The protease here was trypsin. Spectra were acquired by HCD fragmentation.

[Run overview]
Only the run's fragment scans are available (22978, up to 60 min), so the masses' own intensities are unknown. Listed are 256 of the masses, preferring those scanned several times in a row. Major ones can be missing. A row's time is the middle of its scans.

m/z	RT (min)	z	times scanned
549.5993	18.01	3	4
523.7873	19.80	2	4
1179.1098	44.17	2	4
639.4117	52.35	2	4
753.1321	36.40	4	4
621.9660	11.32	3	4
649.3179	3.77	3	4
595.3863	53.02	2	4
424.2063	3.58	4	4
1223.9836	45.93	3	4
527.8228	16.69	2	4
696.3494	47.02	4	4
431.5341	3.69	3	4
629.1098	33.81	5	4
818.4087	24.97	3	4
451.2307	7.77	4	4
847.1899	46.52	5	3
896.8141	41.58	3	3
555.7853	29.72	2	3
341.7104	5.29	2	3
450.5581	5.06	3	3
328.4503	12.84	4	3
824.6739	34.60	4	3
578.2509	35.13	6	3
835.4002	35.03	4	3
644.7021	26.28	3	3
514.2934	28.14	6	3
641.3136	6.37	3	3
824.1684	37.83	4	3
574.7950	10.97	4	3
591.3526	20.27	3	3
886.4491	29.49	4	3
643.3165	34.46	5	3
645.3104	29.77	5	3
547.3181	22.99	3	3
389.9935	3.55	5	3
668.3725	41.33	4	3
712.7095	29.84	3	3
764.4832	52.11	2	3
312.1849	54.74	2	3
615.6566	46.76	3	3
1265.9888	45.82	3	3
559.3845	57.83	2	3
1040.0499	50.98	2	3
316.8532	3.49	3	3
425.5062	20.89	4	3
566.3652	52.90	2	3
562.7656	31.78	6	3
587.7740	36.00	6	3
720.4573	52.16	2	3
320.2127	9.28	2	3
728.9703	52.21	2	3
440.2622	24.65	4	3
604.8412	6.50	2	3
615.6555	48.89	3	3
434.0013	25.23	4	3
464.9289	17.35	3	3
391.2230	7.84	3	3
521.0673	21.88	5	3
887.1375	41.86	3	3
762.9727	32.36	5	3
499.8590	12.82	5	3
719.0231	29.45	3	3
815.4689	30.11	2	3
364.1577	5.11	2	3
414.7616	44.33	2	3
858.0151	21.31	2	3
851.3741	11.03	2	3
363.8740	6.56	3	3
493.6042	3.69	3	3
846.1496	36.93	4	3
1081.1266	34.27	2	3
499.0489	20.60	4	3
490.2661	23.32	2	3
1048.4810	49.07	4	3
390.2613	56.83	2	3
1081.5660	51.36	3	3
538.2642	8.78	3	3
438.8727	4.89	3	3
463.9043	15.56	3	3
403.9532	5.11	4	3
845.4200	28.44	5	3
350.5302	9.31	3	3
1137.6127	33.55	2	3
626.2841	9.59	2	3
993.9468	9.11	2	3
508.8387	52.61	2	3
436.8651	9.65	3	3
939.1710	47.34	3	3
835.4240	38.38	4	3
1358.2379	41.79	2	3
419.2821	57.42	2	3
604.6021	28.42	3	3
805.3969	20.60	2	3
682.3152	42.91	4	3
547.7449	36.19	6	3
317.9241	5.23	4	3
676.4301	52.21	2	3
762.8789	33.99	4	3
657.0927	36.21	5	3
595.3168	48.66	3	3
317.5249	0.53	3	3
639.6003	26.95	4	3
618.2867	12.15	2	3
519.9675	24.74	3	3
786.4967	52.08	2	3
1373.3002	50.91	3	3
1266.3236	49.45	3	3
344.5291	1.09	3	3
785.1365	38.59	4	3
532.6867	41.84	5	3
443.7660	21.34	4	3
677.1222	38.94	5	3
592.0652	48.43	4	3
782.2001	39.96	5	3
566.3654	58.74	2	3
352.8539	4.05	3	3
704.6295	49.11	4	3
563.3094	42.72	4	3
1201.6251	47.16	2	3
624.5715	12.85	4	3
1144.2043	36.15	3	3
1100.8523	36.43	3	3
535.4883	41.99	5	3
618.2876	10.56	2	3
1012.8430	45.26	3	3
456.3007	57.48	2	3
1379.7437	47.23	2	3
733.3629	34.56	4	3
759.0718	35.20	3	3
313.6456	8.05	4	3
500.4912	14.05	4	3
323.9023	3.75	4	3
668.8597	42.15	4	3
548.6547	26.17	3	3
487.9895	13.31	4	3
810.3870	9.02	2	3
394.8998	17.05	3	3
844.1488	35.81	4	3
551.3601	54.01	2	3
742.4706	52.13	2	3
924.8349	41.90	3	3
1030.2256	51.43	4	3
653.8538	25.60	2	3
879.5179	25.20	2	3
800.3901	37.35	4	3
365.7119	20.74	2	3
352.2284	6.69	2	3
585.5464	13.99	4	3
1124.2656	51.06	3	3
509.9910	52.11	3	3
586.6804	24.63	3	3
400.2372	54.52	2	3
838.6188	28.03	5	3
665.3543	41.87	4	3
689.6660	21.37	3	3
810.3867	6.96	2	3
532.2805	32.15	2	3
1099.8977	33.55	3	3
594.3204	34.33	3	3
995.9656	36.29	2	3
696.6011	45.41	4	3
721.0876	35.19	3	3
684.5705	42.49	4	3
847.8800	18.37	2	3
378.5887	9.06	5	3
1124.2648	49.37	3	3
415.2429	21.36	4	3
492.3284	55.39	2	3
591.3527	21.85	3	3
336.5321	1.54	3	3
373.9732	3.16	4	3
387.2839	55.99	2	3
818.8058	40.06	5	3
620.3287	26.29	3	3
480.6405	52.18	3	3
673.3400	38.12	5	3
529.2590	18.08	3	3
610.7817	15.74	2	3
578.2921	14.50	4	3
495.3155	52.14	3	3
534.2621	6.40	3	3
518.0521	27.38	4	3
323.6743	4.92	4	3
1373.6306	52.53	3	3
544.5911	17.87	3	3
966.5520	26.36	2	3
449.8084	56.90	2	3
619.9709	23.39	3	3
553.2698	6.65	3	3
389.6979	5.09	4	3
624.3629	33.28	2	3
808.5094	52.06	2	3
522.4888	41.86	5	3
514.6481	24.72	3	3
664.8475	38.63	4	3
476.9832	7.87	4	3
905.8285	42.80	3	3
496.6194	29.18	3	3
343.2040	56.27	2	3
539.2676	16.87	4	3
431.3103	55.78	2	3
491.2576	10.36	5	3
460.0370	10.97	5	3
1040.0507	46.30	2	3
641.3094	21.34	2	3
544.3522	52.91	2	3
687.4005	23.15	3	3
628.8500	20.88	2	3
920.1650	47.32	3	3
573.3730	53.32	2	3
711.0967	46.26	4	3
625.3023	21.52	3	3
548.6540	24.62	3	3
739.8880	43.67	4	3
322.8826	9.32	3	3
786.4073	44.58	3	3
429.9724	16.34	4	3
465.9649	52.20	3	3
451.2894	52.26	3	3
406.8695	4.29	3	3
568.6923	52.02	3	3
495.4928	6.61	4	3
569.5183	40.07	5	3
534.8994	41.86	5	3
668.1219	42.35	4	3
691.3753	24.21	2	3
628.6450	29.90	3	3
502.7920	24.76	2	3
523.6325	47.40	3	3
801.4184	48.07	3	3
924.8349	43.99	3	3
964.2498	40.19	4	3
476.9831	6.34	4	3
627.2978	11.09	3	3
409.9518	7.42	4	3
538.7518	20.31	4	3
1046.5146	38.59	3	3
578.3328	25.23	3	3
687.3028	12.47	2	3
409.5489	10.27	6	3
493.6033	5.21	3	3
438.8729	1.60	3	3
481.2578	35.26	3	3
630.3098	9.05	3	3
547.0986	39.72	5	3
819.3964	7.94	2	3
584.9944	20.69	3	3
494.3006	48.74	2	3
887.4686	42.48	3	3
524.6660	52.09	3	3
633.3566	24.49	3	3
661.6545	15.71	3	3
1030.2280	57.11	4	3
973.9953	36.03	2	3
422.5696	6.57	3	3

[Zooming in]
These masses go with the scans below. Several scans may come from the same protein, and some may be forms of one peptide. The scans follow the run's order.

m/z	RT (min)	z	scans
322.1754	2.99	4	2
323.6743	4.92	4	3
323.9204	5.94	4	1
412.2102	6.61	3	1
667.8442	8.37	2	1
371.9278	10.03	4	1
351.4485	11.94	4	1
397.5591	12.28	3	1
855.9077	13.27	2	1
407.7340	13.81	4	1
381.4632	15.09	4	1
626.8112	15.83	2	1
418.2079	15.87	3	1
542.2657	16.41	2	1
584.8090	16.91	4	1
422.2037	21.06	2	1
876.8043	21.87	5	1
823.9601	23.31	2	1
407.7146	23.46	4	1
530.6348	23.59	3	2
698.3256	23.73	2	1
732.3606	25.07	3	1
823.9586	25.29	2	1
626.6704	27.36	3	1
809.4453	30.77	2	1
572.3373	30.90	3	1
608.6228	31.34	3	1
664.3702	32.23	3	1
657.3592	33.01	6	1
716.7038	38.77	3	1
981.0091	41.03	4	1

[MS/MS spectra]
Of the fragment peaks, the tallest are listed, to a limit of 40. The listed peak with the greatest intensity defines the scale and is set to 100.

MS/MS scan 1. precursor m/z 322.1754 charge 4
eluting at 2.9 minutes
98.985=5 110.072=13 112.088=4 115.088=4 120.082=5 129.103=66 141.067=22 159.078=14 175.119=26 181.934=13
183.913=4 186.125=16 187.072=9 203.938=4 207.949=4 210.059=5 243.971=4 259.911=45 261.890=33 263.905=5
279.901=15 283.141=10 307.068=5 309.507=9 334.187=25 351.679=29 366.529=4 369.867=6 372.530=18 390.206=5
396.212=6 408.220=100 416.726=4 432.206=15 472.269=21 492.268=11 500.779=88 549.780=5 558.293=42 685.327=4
Fragment annotation:
| m/z | ion |
|---|---|
| 175.119 | y1 |
| 432.206 | y3 |
| 351.679 | y5^2 |
| 408.220 | y6^2 |
| 472.269 | y7^2 |
| 500.779 | y8^2 |
| 334.187 | y8^3 |
| 558.293 | y9^2 |
| 372.530 | y9^3 |
| 396.212 | y10^3 |
| 685.327 | y5-NH3 |
| 492.268 | y8-NH3^2 |
| 549.780 | y9-NH3^2 |
| 159.078 | int. AD-CO |
| 186.125 | int. GK |
| 187.072 | int. AD |
| 112.088 | immonium R-NH3 |
Candidates:
#1 VADGKLNRPC[+57.0215]R (confidence 99%)

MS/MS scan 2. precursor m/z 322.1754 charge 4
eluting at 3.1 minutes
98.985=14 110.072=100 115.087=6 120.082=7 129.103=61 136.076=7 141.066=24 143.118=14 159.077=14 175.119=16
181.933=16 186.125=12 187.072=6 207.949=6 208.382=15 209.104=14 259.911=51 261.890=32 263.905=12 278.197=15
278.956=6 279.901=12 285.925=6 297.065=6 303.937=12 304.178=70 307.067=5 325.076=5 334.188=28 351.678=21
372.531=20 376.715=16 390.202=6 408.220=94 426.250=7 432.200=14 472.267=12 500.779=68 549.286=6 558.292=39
Same precursor as scan 1 and at about the same time. The peaks in common include that scan's y3, y5^2, y6^2, y7^2, y8^2, y8^3, y9^2 and y9^3.
Fragment annotation:
| m/z | ion |
|---|---|
| 175.119 | y1 |
| 432.200 | y3 |
| 351.678 | y5^2 |
| 408.220 | y6^2 |
| 472.267 | y7^2 |
| 500.779 | y8^2 |
| 334.188 | y8^3 |
| 558.292 | y9^2 |
| 372.531 | y9^3 |
| 549.286 | y9-H2O^2 |
| 143.118 | a2 |
Candidates:
#1 VADGKLNRPC[+57.0215]R (confidence 99%)

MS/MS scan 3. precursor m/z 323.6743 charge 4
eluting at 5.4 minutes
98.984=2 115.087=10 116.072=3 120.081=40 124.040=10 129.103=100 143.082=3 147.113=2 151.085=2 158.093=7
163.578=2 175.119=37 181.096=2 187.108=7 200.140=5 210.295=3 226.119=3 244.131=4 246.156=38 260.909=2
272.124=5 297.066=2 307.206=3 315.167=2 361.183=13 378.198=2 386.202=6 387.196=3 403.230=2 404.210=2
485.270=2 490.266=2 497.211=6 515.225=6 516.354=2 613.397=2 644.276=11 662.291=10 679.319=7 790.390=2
Fragment annotation:
| m/z | ion |
|---|---|
| 175.119 | y1 |
| 246.156 | y2 |
| 361.183 | y3 |
| 181.096 | y3^2 |
| 679.319 | y6 |
| 404.210 | y7^2 |
| 143.082 | b2 |
| 386.202 | b4 |
| 485.270 | b5 |
| 158.093 | y1-NH3 |
| 515.225 | y5-NH3 |
| 662.291 | y6-NH3 |
| 790.390 | y7-NH3 |
| 115.087 | a2 |
| 200.140 | int. AK |
| 244.131 | int. KD |
| 315.167 | int. AKD |
| 490.266 | int. DVKF |
| 120.081 | immonium F |
Candidates:
#1 AAKDVKFGNDAR (confidence 99%)

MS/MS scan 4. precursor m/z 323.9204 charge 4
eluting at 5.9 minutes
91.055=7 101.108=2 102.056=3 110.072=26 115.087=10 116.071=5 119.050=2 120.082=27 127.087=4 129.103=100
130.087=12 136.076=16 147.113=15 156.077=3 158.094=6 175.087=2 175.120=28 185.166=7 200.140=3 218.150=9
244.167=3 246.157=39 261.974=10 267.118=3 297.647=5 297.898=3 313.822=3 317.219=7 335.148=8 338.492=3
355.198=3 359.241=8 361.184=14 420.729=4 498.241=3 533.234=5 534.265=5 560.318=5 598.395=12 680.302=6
Relative to scan 3, the neutral mass is about 0.98 Da heavier. Recurring here: scan 3's y1, y2 and y3. Shifted by that mass: that scan's y6 to 680.302.
Fragment annotation:
| m/z | ion |
|---|---|
| 175.120 | y1 |
| 246.157 | y2 |
| 361.184 | y3 |
| 533.234 | y5 |
| 267.118 | y5^2 |
| 680.302 | y6 |
| 158.094 | y1-NH3 |
| 127.087 | b3-H2O^2 |
| 115.087 | a2 |
| 101.108 | immonium K |
| 120.082 | immonium F |
Candidates:
#1 AAKDVKFGN[+0.9840]DAR (confidence 85%)

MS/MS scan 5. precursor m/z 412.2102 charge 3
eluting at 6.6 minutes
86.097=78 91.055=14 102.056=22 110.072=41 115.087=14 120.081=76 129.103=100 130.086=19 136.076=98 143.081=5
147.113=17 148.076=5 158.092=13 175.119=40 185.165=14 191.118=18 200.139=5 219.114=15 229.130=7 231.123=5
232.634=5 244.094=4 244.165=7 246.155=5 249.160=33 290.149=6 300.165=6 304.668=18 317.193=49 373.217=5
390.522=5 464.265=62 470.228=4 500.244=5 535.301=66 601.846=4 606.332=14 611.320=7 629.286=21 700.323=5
Fragment annotation:
| m/z | ion |
|---|---|
| 175.119 | y1 |
| 246.155 | y2 |
| 317.193 | y3 |
| 464.265 | y4 |
| 232.634 | y4^2 |
| 535.301 | y5 |
| 606.332 | y6 |
| 200.139 | b2 |
| 500.244 | b5 |
| 629.286 | b6 |
| 700.323 | b7 |
| 158.092 | y1-NH3 |
| 229.130 | y2-NH3 |
| 300.165 | y3-NH3 |
| 120.081 | b3-H2O^2 |
| 115.087 | int. AA-CO |
| 143.081 | int. AA |
| 191.118 | int. AF-CO |
| 219.114 | int. AF |
| 244.094 | int. EN |
| 290.149 | int. AAF |
| 102.056 | immonium E |
Candidates:
#1 AKGENEAAFAAR (confidence 99%)

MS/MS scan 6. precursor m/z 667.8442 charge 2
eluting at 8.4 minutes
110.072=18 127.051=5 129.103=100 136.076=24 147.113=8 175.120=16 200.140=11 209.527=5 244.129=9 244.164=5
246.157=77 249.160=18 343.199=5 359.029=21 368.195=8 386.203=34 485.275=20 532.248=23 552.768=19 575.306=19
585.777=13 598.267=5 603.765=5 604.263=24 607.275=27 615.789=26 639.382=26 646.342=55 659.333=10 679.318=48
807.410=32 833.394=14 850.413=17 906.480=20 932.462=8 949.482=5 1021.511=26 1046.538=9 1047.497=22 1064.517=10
Against scan 3, this peptide measures about 43.01 Da heavier. Shared peaks include scan 3's b4, b5, y1, y2 and y6.
Fragment annotation:
| m/z | ion |
|---|---|
| 175.120 | y1 |
| 246.157 | y2 |
| 532.248 | y5 |
| 679.318 | y6 |
| 850.413 | y7 |
| 949.482 | y8 |
| 1064.517 | y9 |
| 386.203 | b4 |
| 485.275 | b5 |
| 833.394 | y7-NH3 |
| 932.462 | y8-NH3 |
| 1047.497 | y9-NH3 |
| 368.195 | b4-H2O |
| 659.333 | precursor-NH3^2 |
| 343.199 | int. KDV |
Candidates:
#1 AAKDVK[+43.0058]FGNDAR (confidence 90%)

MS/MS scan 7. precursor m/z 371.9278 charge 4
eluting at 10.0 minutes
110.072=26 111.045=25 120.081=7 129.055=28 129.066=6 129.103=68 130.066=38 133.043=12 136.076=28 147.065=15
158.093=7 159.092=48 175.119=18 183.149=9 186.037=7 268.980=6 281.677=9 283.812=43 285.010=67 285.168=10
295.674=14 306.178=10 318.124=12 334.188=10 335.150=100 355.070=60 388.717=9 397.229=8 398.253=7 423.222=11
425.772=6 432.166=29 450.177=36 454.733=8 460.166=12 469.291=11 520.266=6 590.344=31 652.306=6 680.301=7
Fragment annotation:
| m/z | ion |
|---|---|
| 175.119 | y1 |
| 335.150 | y2 |
| 450.177 | y3 |
| 129.066 | b2 |
| 590.344 | b6 |
| 295.674 | b6^2 |
| 388.717 | b7^2 |
| 158.093 | y1-NH3 |
| 318.124 | y2-NH3 |
| 432.166 | y3-H2O |
| 334.188 | int. PVH |
| 520.266 | int. PVHW |
| 680.301 | int. PVHWC[+57.0215] |
| 110.072 | immonium H |
| 133.043 | immonium C(cam) |
| 159.092 | immonium W |
Candidates:
#1 GAKPVHWC[+57.0215]VDC[+57.0215]R (confidence 99%)

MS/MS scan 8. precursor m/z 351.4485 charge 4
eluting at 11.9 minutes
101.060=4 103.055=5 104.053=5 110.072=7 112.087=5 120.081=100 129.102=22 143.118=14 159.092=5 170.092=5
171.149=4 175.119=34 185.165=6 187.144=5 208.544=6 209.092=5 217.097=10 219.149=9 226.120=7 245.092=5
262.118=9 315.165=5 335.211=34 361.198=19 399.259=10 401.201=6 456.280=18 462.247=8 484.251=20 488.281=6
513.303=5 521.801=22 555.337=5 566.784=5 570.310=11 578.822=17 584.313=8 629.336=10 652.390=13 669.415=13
Fragment annotation:
| m/z | ion |
|---|---|
| 175.119 | y1 |
| 669.415 | y6 |
| 335.211 | y6^2 |
| 399.259 | y7^2 |
| 456.280 | y8^2 |
| 521.801 | y9^2 |
| 578.822 | y10^2 |
| 555.337 | y5-NH3 |
| 652.390 | y6-NH3 |
| 570.310 | y10-NH3^2 |
| 219.149 | a2 |
| 226.120 | int. PGA |
| 262.118 | int. FN |
| 104.053 | immonium M |
| 112.087 | immonium R-NH3 |
| 120.081 | immonium F |
Candidates:
#1 VFNMNKPGALRR (confidence 99%)

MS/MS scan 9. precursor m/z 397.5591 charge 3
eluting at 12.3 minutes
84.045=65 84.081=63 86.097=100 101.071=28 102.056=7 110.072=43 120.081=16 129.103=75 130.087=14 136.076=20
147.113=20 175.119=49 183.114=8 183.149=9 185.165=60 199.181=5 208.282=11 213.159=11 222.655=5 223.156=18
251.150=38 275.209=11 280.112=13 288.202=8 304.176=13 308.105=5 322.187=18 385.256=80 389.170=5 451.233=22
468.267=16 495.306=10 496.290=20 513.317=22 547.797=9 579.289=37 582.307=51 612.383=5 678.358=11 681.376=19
Fragment annotation:
| m/z | ion |
|---|---|
| 175.119 | y1 |
| 288.202 | y2 |
| 385.256 | y3 |
| 513.317 | y4 |
| 612.383 | y5 |
| 251.150 | b2 |
| 322.187 | b3 |
| 451.233 | b4 |
| 579.289 | b5 |
| 678.358 | b6 |
| 495.306 | y4-H2O |
| 496.290 | y4-NH3 |
| 304.176 | b3-H2O |
| 223.156 | a2 |
| 84.045 | immonium E-H2O |
| 86.097 | immonium L/I |
| 101.071 | immonium Q |
| 102.056 | immonium E |
| 110.072 | immonium H |
Candidates:
#1 HLAEQVQPLR (confidence 99%)

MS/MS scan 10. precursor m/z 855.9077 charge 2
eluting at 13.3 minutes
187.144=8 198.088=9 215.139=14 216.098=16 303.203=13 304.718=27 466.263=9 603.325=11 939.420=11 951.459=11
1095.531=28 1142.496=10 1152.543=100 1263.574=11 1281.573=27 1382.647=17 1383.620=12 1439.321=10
Fragment annotation:
| m/z | ion |
|---|---|
| 303.203 | y3 |
| 466.263 | y4 |
| 603.325 | y5 |
| 951.459 | y8 |
| 1095.531 | y10 |
| 1152.543 | y11 |
| 1281.573 | y12 |
| 1382.647 | y13 |
| 215.139 | b2 |
| 1263.574 | y12-H2O |
| 187.144 | a2 |
| 198.088 | int. TN-H2O |
| 216.098 | int. TN |
Candidates:
#1 ITNTEGGSFNSHYGVK (confidence 99%)

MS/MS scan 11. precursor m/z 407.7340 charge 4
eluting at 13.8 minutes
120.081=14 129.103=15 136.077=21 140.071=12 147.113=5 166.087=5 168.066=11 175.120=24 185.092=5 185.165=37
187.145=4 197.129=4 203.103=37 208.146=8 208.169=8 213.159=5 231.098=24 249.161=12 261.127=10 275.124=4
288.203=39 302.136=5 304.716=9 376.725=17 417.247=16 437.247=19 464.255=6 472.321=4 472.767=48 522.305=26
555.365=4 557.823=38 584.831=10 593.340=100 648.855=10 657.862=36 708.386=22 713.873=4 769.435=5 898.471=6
Fragment annotation:
| m/z | ion |
|---|---|
| 175.120 | y1 |
| 288.203 | y2 |
| 417.247 | y3 |
| 437.247 | y7^2 |
| 472.767 | y8^2 |
| 522.305 | y9^2 |
| 557.823 | y10^2 |
| 593.340 | y11^2 |
| 657.862 | y12^2 |
| 708.386 | y13^2 |
| 213.159 | b2 |
| 464.255 | y8-NH3^2 |
| 584.831 | y11-NH3^2 |
| 648.855 | y12-H2O^2 |
| 185.165 | a2 |
| 203.103 | int. TE-CO |
| 231.098 | int. TE |
| 302.136 | int. TEA |
Candidates:
#1 VLTEAAVAGKRDELR (confidence 99%)

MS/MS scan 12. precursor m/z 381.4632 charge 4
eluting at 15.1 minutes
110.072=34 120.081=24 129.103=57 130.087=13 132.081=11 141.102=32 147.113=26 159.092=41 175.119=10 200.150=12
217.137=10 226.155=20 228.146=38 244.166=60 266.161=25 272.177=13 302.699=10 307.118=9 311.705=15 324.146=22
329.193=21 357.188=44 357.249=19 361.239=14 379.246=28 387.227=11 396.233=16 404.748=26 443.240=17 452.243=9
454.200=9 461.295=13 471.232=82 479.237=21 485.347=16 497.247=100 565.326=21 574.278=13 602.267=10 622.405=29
Fragment annotation:
| m/z | ion |
|---|---|
| 147.113 | y1 |
| 244.166 | y2 |
| 357.249 | y3 |
| 485.347 | y4 |
| 622.405 | y5 |
| 311.705 | y5^2 |
| 404.748 | y6^2 |
| 228.146 | b2 |
| 357.188 | b3 |
| 471.232 | b4 |
| 602.267 | b5 |
| 129.103 | y1-H2O |
| 130.087 | y1-NH3 |
| 226.155 | y2-H2O |
| 396.233 | y6-NH3^2 |
| 454.200 | b4-NH3 |
| 200.150 | a2 |
| 329.193 | a3 |
| 443.240 | a4 |
| 574.278 | a5 |
| 266.161 | int. HK |
| 324.146 | int. WH |
| 379.246 | int. HKL |
| 452.243 | int. WHK |
| 565.326 | int. LWHK |
| 110.072 | immonium H |
| 159.092 | immonium W |
Candidates:
#1 RAENMLWHKLPK (confidence 99%)

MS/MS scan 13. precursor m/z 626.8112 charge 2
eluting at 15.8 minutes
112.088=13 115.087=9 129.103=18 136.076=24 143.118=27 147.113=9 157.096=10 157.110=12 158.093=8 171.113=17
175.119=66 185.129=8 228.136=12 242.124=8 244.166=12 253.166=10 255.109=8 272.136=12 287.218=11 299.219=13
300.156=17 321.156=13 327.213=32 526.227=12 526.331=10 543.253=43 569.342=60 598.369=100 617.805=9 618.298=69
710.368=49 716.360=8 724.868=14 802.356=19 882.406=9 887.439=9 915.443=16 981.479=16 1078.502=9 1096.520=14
Fragment annotation:
| m/z | ion |
|---|---|
| 175.119 | y1 |
| 710.368 | y5 |
| 882.406 | y7 |
| 981.479 | y8 |
| 1096.520 | y9 |
| 272.136 | b2 |
| 543.253 | b5 |
| 802.356 | b7 |
| 915.443 | b8 |
| 1078.502 | b9 |
| 157.110 | y1-H2O |
| 158.093 | y1-NH3 |
| 321.156 | y2-NH3 |
| 255.109 | b2-NH3 |
| 526.227 | b5-NH3 |
| 887.439 | a8 |
| 617.805 | precursor-H2O^2 |
| 618.298 | precursor-NH3^2 |
| 129.103 | int. VG-CO |
| 157.096 | int. VG |
| 112.088 | immonium R-NH3 |
| 136.076 | immonium Y |
Candidates:
#1 RDVGDMQLYR (confidence 99%)

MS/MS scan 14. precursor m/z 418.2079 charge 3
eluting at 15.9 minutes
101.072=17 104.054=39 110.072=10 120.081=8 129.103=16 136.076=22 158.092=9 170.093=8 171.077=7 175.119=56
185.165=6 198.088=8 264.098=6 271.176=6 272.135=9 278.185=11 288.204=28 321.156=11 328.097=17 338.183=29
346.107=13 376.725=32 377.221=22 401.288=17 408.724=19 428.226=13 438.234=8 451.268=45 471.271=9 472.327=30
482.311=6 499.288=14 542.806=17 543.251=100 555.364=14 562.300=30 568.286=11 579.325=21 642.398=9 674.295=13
The same neutral mass as scan 13, at another charge and at about the same time. The peaks in common include that scan's b2, b5 and y1.
Fragment annotation:
| m/z | ion |
|---|---|
| 175.119 | y1 |
| 338.183 | y2 |
| 451.268 | y3 |
| 579.325 | y4 |
| 272.135 | b2 |
| 428.226 | b4 |
| 543.251 | b5 |
| 674.295 | b6 |
| 158.092 | y1-NH3 |
| 321.156 | y2-NH3 |
| 562.300 | y4-NH3 |
| 101.072 | immonium Q |
| 104.054 | immonium M |
| 136.076 | immonium Y |
Candidates:
#1 RDVGDMQLYR (confidence 99%)

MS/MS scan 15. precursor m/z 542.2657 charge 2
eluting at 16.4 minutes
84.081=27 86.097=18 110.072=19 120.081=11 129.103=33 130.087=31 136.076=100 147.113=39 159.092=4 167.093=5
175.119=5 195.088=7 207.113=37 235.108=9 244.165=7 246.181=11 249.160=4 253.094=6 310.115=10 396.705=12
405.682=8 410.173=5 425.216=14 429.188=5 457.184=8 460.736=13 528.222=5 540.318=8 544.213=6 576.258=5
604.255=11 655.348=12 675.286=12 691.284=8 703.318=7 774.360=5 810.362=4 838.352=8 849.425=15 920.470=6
Fragment annotation:
| m/z | ion |
|---|---|
| 147.113 | y1 |
| 246.181 | y2 |
| 540.318 | y4 |
| 655.348 | y5 |
| 396.705 | y6^2 |
| 849.425 | y7 |
| 425.216 | y7^2 |
| 920.470 | y8 |
| 460.736 | y8^2 |
| 235.108 | b2 |
| 429.188 | b4 |
| 544.213 | b5 |
| 691.284 | b6 |
| 838.352 | b7 |
| 129.103 | y1-H2O |
| 130.087 | y1-NH3 |
| 207.113 | a2 |
| 810.362 | a7 |
| 167.093 | int. GH-CO |
| 195.088 | int. GH |
| 253.094 | int. HD |
| 310.115 | int. GHD |
| 410.173 | int. DFF |
| 457.184 | int. GHDF |
| 84.081 | immonium K-NH3 |
| 110.072 | immonium H |
| 120.081 | immonium F |
| 136.076 | immonium Y |
Candidates:
#1 YAGHDFFVK (confidence 99%)

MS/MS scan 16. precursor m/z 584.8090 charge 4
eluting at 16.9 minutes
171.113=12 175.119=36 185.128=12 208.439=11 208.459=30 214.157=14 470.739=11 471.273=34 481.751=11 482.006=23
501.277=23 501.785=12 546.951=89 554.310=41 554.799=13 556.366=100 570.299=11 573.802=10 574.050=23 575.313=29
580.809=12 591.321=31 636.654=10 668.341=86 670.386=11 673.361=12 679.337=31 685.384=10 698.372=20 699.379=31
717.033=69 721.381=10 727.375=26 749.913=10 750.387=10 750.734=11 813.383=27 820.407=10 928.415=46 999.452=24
Fragment annotation:
| m/z | ion |
|---|---|
| 175.119 | y1 |
| 668.341 | y11^2 |
| 546.951 | y13^3 |
| 171.113 | b2 |
| 698.372 | b6 |
| 501.277 | b8^2 |
| 699.379 | b12^2 |
| 749.913 | b13^2 |
| 721.381 | b18^3 |
| 820.407 | y6-H2O |
| 670.386 | a6 |
Candidates:
#1 AVIEREFRPGIETTERNYR (confidence 90%)

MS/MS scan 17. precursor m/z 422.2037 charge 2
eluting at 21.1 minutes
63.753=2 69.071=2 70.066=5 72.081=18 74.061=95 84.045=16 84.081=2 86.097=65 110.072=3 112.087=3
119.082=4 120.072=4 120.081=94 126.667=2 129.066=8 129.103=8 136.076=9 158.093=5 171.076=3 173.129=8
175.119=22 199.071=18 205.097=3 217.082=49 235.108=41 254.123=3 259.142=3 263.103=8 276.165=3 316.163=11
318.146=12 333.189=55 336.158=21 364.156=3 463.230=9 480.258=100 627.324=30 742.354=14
Fragment annotation:
| m/z | ion |
|---|---|
| 175.119 | y1 |
| 276.165 | y2 |
| 480.258 | y4 |
| 235.108 | b2 |
| 158.093 | y1-NH3 |
| 259.142 | y2-NH3 |
| 463.230 | y4-NH3 |
| 336.158 | a3 |
| 74.061 | immonium T |
| 84.045 | immonium E-H2O |
| 112.087 | immonium R-NH3 |
| 120.081 | immonium F |
Candidates:
#1 FSEGFTR (confidence 85%)
#2 FSEFGTR (confidence 5%)
Two adjacent residues could be the other way round.

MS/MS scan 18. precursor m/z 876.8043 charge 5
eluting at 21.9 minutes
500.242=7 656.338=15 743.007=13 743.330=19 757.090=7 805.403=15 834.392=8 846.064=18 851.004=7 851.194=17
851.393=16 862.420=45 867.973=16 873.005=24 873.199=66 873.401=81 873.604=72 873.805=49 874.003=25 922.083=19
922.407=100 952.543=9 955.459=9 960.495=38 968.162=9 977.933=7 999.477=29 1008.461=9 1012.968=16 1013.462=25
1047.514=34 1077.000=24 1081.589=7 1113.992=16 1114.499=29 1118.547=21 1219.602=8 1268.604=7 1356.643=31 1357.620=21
Fragment annotation:
| m/z | ion |
|---|---|
| 805.403 | y7 |
| 862.420 | y8 |
| 999.477 | y9 |
| 500.242 | y9^2 |
| 1357.620 | y12 |
| 922.407 | y16^2 |
| 1113.992 | y20^2 |
| 743.007 | y20^3 |
| 922.083 | y26^3 |
| 1008.461 | y28^3 |
| 952.543 | b8 |
| 1081.589 | b9 |
| 1356.643 | b11 |
| 1012.968 | b18^2 |
| 1077.000 | b19^2 |
| 1268.604 | b23^2 |
| 846.064 | b23^3 |
| 977.933 | y17-NH3^2 |
| 873.005 | precursor-H2O^5 |
| 873.199 | precursor-NH3^5 |
| 873.401 | precursor-NH3^5 13C |
| 873.604 | precursor-NH3^5 13C2 |
| 873.805 | precursor-NH3^5 13C3 |
| 1013.462 | b18^2 13C |
| 1114.499 | y20^2 13C |
Candidates:
#1 EIRIPTLEEC[+57.0215]DVC[+57.0215]HGSGAKPGTQPQTC[+57.0215]PTC[+57.0215]HGSGQVQMR with an M+1 precursor (confidence 90%)

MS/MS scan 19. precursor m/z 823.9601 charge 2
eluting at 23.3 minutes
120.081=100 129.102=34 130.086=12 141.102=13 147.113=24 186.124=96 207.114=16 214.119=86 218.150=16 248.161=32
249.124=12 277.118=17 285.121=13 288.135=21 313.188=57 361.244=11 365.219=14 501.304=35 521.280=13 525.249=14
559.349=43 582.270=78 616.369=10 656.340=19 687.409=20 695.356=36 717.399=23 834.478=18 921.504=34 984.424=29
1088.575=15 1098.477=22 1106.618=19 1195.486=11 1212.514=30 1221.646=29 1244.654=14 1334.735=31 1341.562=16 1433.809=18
Fragment annotation:
| m/z | ion |
|---|---|
| 147.113 | y1 |
| 248.161 | y2 |
| 361.244 | y3 |
| 559.349 | y5 |
| 687.409 | y7 |
| 834.478 | y8 |
| 921.504 | y9 |
| 1106.618 | y10 |
| 1221.646 | y11 |
| 1334.735 | y12 |
| 1433.809 | y13 |
| 717.399 | y13^2 |
| 214.119 | b2 |
| 313.188 | b3 |
| 1088.575 | b10 |
| 129.102 | y1-H2O |
| 130.086 | y1-NH3 |
| 186.124 | a2 |
| 120.081 | immonium F |
Candidates:
#1 NVVLDK[+57.0215]SFGAPTITK (confidence 90%)

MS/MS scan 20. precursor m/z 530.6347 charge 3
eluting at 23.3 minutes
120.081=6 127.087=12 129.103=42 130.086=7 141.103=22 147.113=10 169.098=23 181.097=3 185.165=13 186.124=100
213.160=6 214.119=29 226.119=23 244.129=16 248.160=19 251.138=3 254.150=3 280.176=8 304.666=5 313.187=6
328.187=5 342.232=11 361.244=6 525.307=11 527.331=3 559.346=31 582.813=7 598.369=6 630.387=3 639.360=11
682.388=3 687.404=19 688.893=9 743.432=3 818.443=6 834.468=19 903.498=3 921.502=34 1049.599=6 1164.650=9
Against scan 19, the neutral mass is about 57.02 Da lighter. Recurring here: that scan's b3, y1, y2, y3, y5, y7, y8 and y9. Shifted by that mass, divided by the ion's charge: that scan's y10 to 1049.599, y13^2 to 688.893.
Fragment annotation:
| m/z | ion |
|---|---|
| 147.113 | y1 |
| 248.160 | y2 |
| 361.244 | y3 |
| 559.346 | y5 |
| 280.176 | y5^2 |
| 630.387 | y6 |
| 687.404 | y7 |
| 834.468 | y8 |
| 921.502 | y9 |
| 1049.599 | y10 |
| 525.307 | y10^2 |
| 582.813 | y11^2 |
| 639.360 | y12^2 |
| 688.893 | y13^2 |
| 214.119 | b2 |
| 313.187 | b3 |
| 903.498 | b8 |
| 129.103 | y1-H2O |
| 130.086 | y1-NH3 |
| 186.124 | a2 |
| 141.103 | int. AP-CO |
| 169.098 | int. AP |
| 185.165 | int. VL-CO |
| 213.160 | int. VL |
| 226.119 | int. GAP |
| 244.129 | int. DK |
| 328.187 | int. VLD |
| 120.081 | immonium F |
Candidates:
#1 NVVLDKSFGAPTITK (confidence 99%)

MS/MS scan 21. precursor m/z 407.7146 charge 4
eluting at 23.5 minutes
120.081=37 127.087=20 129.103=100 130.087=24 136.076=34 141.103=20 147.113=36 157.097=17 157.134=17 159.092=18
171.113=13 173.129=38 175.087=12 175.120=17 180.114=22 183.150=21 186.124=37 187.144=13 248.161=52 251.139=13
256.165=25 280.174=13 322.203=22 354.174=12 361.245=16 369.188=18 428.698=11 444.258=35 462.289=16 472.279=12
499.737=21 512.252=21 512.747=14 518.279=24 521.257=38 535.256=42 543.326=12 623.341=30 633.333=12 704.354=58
Against scan 19, this peptide measures about 19.08 Da lighter. Shared peaks include that scan's y1, y2 and y3.
Fragment annotation:
| m/z | ion |
|---|---|
| 147.113 | y1 |
| 248.161 | y2 |
| 361.245 | y3 |
| 462.289 | y4 |
| 280.174 | y5^2 |
| 354.174 | b6^2 |
| 499.737 | b9^2 |
| 535.256 | b10^2 |
| 129.103 | y1-H2O |
| 130.087 | y1-NH3 |
| 186.124 | a2 |
| 120.081 | immonium F |
Candidates:
#1 NVVLDKSFGAPTITK + a calcium ion in place of two protons (+37.947 Da) (site open) (confidence 90%)

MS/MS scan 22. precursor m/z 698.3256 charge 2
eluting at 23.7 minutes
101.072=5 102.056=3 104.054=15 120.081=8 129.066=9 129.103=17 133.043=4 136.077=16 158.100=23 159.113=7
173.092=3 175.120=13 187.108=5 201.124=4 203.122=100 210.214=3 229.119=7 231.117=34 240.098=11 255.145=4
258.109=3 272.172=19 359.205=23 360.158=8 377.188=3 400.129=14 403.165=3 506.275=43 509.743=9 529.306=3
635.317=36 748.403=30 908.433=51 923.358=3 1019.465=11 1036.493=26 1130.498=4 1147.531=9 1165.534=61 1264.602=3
Fragment annotation:
| m/z | ion |
|---|---|
| 175.120 | y1 |
| 272.172 | y2 |
| 359.205 | y3 |
| 506.275 | y4 |
| 635.317 | y5 |
| 748.403 | y6 |
| 908.433 | y7 |
| 1036.493 | y8 |
| 1165.534 | y9 |
| 1264.602 | y10 |
| 231.117 | b2 |
| 360.158 | b3 |
| 255.145 | y2-NH3 |
| 1019.465 | y8-NH3 |
| 509.743 | y8-H2O^2 |
| 1147.531 | y9-H2O |
| 203.122 | a2 |
| 201.124 | int. VE-CO |
| 229.119 | int. VE |
| 240.098 | int. EQ-H2O |
| 258.109 | int. EQ |
| 403.165 | int. C[+57.0215]LE |
| 101.072 | immonium Q |
| 102.056 | immonium E |
| 104.054 | immonium M |
| 120.081 | immonium F |
| 133.043 | immonium C(cam) |
Candidates:
#1 MVEQC[+57.0215]LEFSPR (confidence 99%)

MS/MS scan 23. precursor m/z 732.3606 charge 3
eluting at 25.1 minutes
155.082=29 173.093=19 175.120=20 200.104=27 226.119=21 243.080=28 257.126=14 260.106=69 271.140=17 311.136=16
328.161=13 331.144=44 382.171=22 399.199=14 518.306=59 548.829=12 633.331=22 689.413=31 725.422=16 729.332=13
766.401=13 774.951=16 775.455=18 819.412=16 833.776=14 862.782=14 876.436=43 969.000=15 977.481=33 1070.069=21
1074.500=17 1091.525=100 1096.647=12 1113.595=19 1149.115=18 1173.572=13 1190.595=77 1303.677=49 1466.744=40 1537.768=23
Fragment annotation:
| m/z | ion |
|---|---|
| 175.120 | y1 |
| 518.306 | y5 |
| 633.331 | y6 |
| 819.412 | y7 |
| 876.436 | y8 |
| 977.481 | y9 |
| 1091.525 | y10 |
| 1190.595 | y11 |
| 1303.677 | y12 |
| 1466.744 | y13 |
| 1537.768 | y14 |
| 260.106 | b2 |
| 331.144 | b3 |
| 729.332 | b8 |
| 1074.500 | y10-NH3 |
| 1173.572 | y11-NH3 |
| 243.080 | b2-NH3 |
| 200.104 | int. QA |
| 257.126 | int. GAQ |
| 271.140 | int. QAA |
| 328.161 | int. QAAG |
Candidates:
#1 MQAAGAQAYLVNTGWN[+0.9840]GTGKR (confidence 99%)

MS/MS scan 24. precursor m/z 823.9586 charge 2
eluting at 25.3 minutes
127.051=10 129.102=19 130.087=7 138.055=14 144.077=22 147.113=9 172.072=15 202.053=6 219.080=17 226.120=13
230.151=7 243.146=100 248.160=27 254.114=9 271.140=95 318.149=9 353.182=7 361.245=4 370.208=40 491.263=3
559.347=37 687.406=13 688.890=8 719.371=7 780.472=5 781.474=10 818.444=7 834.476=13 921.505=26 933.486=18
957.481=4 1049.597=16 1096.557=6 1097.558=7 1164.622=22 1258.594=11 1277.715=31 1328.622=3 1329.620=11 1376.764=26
The same precursor as scan 19, but 2 min later. A modification may sit on another residue here, which would move the fragments between the two sites. The peaks in common include that scan's y1, y2, y3, y5, y7, y8 and y9.
Fragment annotation:
| m/z | ion |
|---|---|
| 147.113 | y1 |
| 248.160 | y2 |
| 361.245 | y3 |
| 559.347 | y5 |
| 687.406 | y7 |
| 834.476 | y8 |
| 921.505 | y9 |
| 1049.597 | y10 |
| 1164.622 | y11 |
| 1277.715 | y12 |
| 1376.764 | y13 |
| 688.890 | y13^2 |
| 172.072 | b1 |
| 271.140 | b2 |
| 370.208 | b3 |
| 129.102 | y1-H2O |
| 130.087 | y1-NH3 |
| 230.151 | y2-H2O |
| 254.114 | b2-NH3 |
| 353.182 | b3-NH3 |
| 144.077 | a1 |
| 243.146 | a2 |
| 226.120 | int. GAP |
Candidates:
#1 [+57.0215]-NVVLDKSFGAPTITK (confidence 85%)

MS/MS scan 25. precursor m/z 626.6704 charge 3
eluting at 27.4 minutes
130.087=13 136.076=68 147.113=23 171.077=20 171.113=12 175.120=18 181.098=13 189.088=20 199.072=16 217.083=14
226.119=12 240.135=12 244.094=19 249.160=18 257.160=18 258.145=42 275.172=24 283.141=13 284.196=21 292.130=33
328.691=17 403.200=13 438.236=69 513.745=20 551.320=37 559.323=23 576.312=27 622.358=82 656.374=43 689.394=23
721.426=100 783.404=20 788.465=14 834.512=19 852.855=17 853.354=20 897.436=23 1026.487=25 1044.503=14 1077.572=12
Fragment annotation:
| m/z | ion |
|---|---|
| 147.113 | y1 |
| 275.172 | y2 |
| 438.236 | y3 |
| 551.320 | y4 |
| 622.358 | y5 |
| 721.426 | y6 |
| 834.512 | y7 |
| 217.083 | b2 |
| 1044.503 | b9 |
| 130.087 | y1-NH3 |
| 257.160 | y2-H2O |
| 258.145 | y2-NH3 |
| 199.072 | b2-H2O |
| 783.404 | b7-H2O |
| 1026.487 | b9-H2O |
| 513.745 | b9-H2O^2 |
| 189.088 | a2 |
| 171.113 | int. VA |
| 244.094 | int. NE |
| 284.196 | int. IVA |
| 292.130 | int. YQ |
| 136.076 | immonium Y |
Candidates:
#1 ESTQNKLNEIVAIYQK (confidence 99%)

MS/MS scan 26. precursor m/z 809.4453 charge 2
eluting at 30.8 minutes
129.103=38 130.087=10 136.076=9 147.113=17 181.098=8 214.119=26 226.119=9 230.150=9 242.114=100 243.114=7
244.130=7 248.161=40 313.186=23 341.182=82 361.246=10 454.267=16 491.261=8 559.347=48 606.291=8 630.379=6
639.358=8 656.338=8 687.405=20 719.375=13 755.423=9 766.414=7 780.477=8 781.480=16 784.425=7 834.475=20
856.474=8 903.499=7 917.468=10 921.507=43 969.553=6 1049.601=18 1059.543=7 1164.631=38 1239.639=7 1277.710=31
Compared with scan 20, this peptide measures about 27.99 Da heavier. Shared peaks include scan 20's y3, y5, y6, y7, y8, y9, y10 and y12^2. Moved by the same mass: that scan's b2 to 242.114, b3 to 341.182.
Fragment annotation:
| m/z | ion |
|---|---|
| 147.113 | y1 |
| 248.161 | y2 |
| 361.246 | y3 |
| 559.347 | y5 |
| 630.379 | y6 |
| 687.405 | y7 |
| 834.475 | y8 |
| 921.507 | y9 |
| 1049.601 | y10 |
| 1164.631 | y11 |
| 1277.710 | y12 |
| 639.358 | y12^2 |
| 242.114 | b2 |
| 341.182 | b3 |
| 454.267 | b4 |
| 784.425 | b7 |
| 1059.543 | b10 |
| 129.103 | y1-H2O |
| 130.087 | y1-NH3 |
| 230.150 | y2-H2O |
| 903.499 | y9-H2O |
| 766.414 | b7-H2O |
| 1239.639 | b12-H2O |
| 214.119 | a2 |
| 313.186 | a3 |
| 226.119 | int. GAP |
| 244.130 | int. DK |
Candidates:
#1 [+27.9949]-NVVLDKSFGAPTITK (confidence 90%)

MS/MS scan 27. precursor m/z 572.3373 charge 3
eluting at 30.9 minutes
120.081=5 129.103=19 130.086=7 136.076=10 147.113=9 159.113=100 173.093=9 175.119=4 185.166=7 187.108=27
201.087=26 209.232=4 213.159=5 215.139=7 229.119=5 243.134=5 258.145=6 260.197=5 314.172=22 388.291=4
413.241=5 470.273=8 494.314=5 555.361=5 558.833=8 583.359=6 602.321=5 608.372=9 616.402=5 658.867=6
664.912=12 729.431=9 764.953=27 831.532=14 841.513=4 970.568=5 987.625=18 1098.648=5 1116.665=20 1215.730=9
Fragment annotation:
| m/z | ion |
|---|---|
| 147.113 | y1 |
| 260.197 | y2 |
| 388.291 | y3 |
| 616.402 | y5 |
| 831.532 | y7 |
| 987.625 | y9 |
| 494.314 | y9^2 |
| 1116.665 | y10 |
| 558.833 | y10^2 |
| 1215.730 | y11 |
| 608.372 | y11^2 |
| 664.912 | y12^2 |
| 729.431 | y13^2 |
| 764.953 | y14^2 |
| 187.108 | b2 |
| 258.145 | b3 |
| 129.103 | y1-H2O |
| 130.086 | y1-NH3 |
| 1098.648 | y10-H2O |
| 159.113 | a2 |
| 173.093 | int. AE-CO |
| 185.166 | int. LV-CO |
| 201.087 | int. AE |
| 213.159 | int. LV |
| 215.139 | int. EL-CO |
| 229.119 | int. VE |
| 243.134 | int. EL |
| 314.172 | int. AEL |
| 413.241 | int. VAEL |
Candidates:
#1 SVAELVEGVSKLDKLK (confidence 99%)

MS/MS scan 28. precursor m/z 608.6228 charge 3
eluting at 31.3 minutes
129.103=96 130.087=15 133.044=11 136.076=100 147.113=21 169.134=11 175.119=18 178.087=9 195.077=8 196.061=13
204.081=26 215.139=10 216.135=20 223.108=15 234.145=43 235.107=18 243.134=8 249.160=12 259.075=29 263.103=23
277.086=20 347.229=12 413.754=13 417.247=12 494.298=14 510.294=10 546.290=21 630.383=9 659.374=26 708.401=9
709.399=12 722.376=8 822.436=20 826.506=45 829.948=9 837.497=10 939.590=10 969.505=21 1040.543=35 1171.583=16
Fragment annotation:
| m/z | ion |
|---|---|
| 175.119 | y1 |
| 417.247 | y3 |
| 546.290 | y4 |
| 659.374 | y5 |
| 822.436 | y6 |
| 969.505 | y7 |
| 1040.543 | y8 |
| 1171.583 | y9 |
| 133.044 | a1 |
| 204.081 | a2 |
| 136.076 | immonium Y |
Candidates:
#1 C[+57.0215]AGINHMAFYLELER (confidence 99%)

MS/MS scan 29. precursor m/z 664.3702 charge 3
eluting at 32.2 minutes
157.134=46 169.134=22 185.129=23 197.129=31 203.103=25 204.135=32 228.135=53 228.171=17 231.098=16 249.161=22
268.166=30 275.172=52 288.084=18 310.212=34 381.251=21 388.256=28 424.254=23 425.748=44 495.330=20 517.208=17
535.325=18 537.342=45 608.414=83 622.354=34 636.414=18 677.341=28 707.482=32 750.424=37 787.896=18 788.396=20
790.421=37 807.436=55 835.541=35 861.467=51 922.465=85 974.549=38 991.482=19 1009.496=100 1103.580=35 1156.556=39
Fragment annotation:
| m/z | ion |
|---|---|
| 204.135 | y2 |
| 275.172 | y3 |
| 388.256 | y4 |
| 535.325 | y5 |
| 268.166 | y5^2 |
| 622.354 | y6 |
| 807.436 | y9 |
| 922.465 | y10 |
| 1009.496 | y11 |
| 1156.556 | y12 |
| 228.171 | b2 |
| 495.330 | b5 |
| 608.414 | b6 |
| 707.482 | b7 |
| 835.541 | b8 |
| 991.482 | y11-H2O |
| 157.134 | int. IA-CO |
| 169.134 | int. PV-CO |
| 185.129 | int. IA |
| 197.129 | int. PV |
| 228.135 | int. VQ |
| 310.212 | int. PVI |
| 381.251 | int. APVI |
| 537.342 | int. PVIVQ |
Candidates:
#1 VKAPVIVQFSN[+0.9840]GGASFIAGK (confidence 99%)

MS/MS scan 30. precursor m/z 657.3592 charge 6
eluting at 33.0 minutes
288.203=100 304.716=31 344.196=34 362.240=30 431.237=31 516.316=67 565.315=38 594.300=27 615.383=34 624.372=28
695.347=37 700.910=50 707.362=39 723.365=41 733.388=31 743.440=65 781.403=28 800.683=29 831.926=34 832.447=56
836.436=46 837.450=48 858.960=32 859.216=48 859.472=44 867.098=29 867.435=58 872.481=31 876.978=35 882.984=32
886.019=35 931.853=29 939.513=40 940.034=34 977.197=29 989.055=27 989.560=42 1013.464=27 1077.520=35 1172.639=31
Fragment annotation:
| m/z | ion |
|---|---|
| 362.240 | y3 |
| 624.372 | y5 |
| 832.447 | y14^2 |
| 882.984 | y15^2 |
| 939.513 | y16^2 |
| 989.055 | y17^2 |
| 1172.639 | y21^2 |
| 344.196 | b3-H2O |
| 836.436 | b16-H2O^2 |
| 989.560 | y17^2 13C |
Candidates:
#1 FTIAASFGNVHGVYKPGNVVLTPTILRDSQEYVSKK with an M+3 precursor (confidence 60%)

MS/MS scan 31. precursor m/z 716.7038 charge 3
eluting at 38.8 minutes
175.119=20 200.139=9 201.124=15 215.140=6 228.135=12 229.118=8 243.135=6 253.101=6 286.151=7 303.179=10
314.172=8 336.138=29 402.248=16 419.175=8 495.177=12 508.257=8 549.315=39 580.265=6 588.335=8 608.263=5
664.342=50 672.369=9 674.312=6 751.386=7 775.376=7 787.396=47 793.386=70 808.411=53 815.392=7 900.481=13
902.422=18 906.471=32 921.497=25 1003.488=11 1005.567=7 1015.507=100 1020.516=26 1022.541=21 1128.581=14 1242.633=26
Fragment annotation:
| m/z | ion |
|---|---|
| 175.119 | y1 |
| 303.179 | y2 |
| 402.248 | y3 |
| 549.315 | y4 |
| 664.342 | y5 |
| 793.386 | y6 |
| 906.471 | y7 |
| 1020.516 | y8 |
| 201.124 | b2 |
| 672.369 | b6 |
| 787.396 | b7 |
| 900.481 | b8 |
| 1015.507 | b9 |
| 508.257 | b9^2 |
| 1242.633 | b11 |
| 286.151 | y2-NH3 |
| 775.376 | y6-H2O |
| 1003.488 | y8-NH3 |
| 200.139 | int. LN-CO |
| 215.140 | int. LE-CO |
| 228.135 | int. LN |
| 229.118 | int. ID |
| 243.135 | int. LE |
Candidates:
#1 LSSRIDDIDLNLEDFVQR (confidence 99%)

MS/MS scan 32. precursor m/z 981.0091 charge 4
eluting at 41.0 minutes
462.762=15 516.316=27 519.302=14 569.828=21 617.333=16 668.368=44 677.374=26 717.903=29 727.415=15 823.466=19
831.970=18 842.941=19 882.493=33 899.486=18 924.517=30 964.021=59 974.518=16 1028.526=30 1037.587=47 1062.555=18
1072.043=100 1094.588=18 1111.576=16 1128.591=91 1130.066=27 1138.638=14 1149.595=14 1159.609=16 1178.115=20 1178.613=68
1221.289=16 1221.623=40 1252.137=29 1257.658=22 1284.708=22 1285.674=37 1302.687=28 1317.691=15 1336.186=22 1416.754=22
Fragment annotation:
| m/z | ion |
|---|---|
| 1284.708 | y11 |
| 831.970 | y15^2 |
| 882.493 | y16^2 |
| 964.021 | y17^2 |
| 1094.588 | y19^2 |
| 1252.137 | y22^2 |
| 1221.289 | y32^3 |
| 1317.691 | b12 |
| 1416.754 | b13 |
| 823.466 | y15-NH3^2 |
| 1221.623 | y32^3 13C |
Candidates:
#1 ASVESNFALRELVGEENFYTGIAHGEQERLQLALK with an M+2 precursor (confidence 60%)

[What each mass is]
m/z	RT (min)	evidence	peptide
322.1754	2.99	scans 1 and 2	VADGKLNRPC[+57.0215]R
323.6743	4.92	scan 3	AAKDVKFGNDAR
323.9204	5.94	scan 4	AAKDVKFGN[+0.9840]DAR
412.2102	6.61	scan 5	AKGENEAAFAAR
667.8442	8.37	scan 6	AAKDVK[+43.0058]FGNDAR
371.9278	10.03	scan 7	GAKPVHWC[+57.0215]VDC[+57.0215]R
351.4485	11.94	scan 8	VFNMNKPGALRR
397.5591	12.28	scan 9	HLAEQVQPLR
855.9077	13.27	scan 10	ITNTEGGSFNSHYGVK
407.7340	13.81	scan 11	VLTEAAVAGKRDELR
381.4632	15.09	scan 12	RAENMLWHKLPK
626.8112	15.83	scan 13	RDVGDMQLYR
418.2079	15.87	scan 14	RDVGDMQLYR
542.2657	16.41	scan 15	YAGHDFFVK
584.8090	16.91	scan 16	AVIEREFRPGIETTERNYR
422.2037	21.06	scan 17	FSEGFTR
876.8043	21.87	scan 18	EIRIPTLEEC[+57.0215]DVC[+57.0215]HGSGAKPGTQPQTC[+57.0215]PTC[+57.0215]HGSGQVQMR with an M+1 precursor
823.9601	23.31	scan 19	NVVLDK[+57.0215]SFGAPTITK
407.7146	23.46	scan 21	NVVLDKSFGAPTITK and a calcium ion in place of two protons (+37.947 Da), position not fixed by the fragments
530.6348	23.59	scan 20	NVVLDKSFGAPTITK
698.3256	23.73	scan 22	MVEQC[+57.0215]LEFSPR
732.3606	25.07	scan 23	MQAAGAQAYLVNTGWN[+0.9840]GTGKR
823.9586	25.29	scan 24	[+57.0215]-NVVLDKSFGAPTITK
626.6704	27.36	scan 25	ESTQNKLNEIVAIYQK
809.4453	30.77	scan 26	[+27.9949]-NVVLDKSFGAPTITK
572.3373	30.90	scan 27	SVAELVEGVSKLDKLK
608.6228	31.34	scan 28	C[+57.0215]AGINHMAFYLELER
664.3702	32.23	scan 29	VKAPVIVQFSN[+0.9840]GGASFIAGK
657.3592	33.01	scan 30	FTIAASFGNVHGVYKPGNVVLTPTILRDSQEYVSKK with an M+3 precursor (uncertain)
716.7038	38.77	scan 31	LSSRIDDIDLNLEDFVQR
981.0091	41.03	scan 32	ASVESNFALRELVGEENFYTGIAHGEQERLQLALK with an M+2 precursor (uncertain)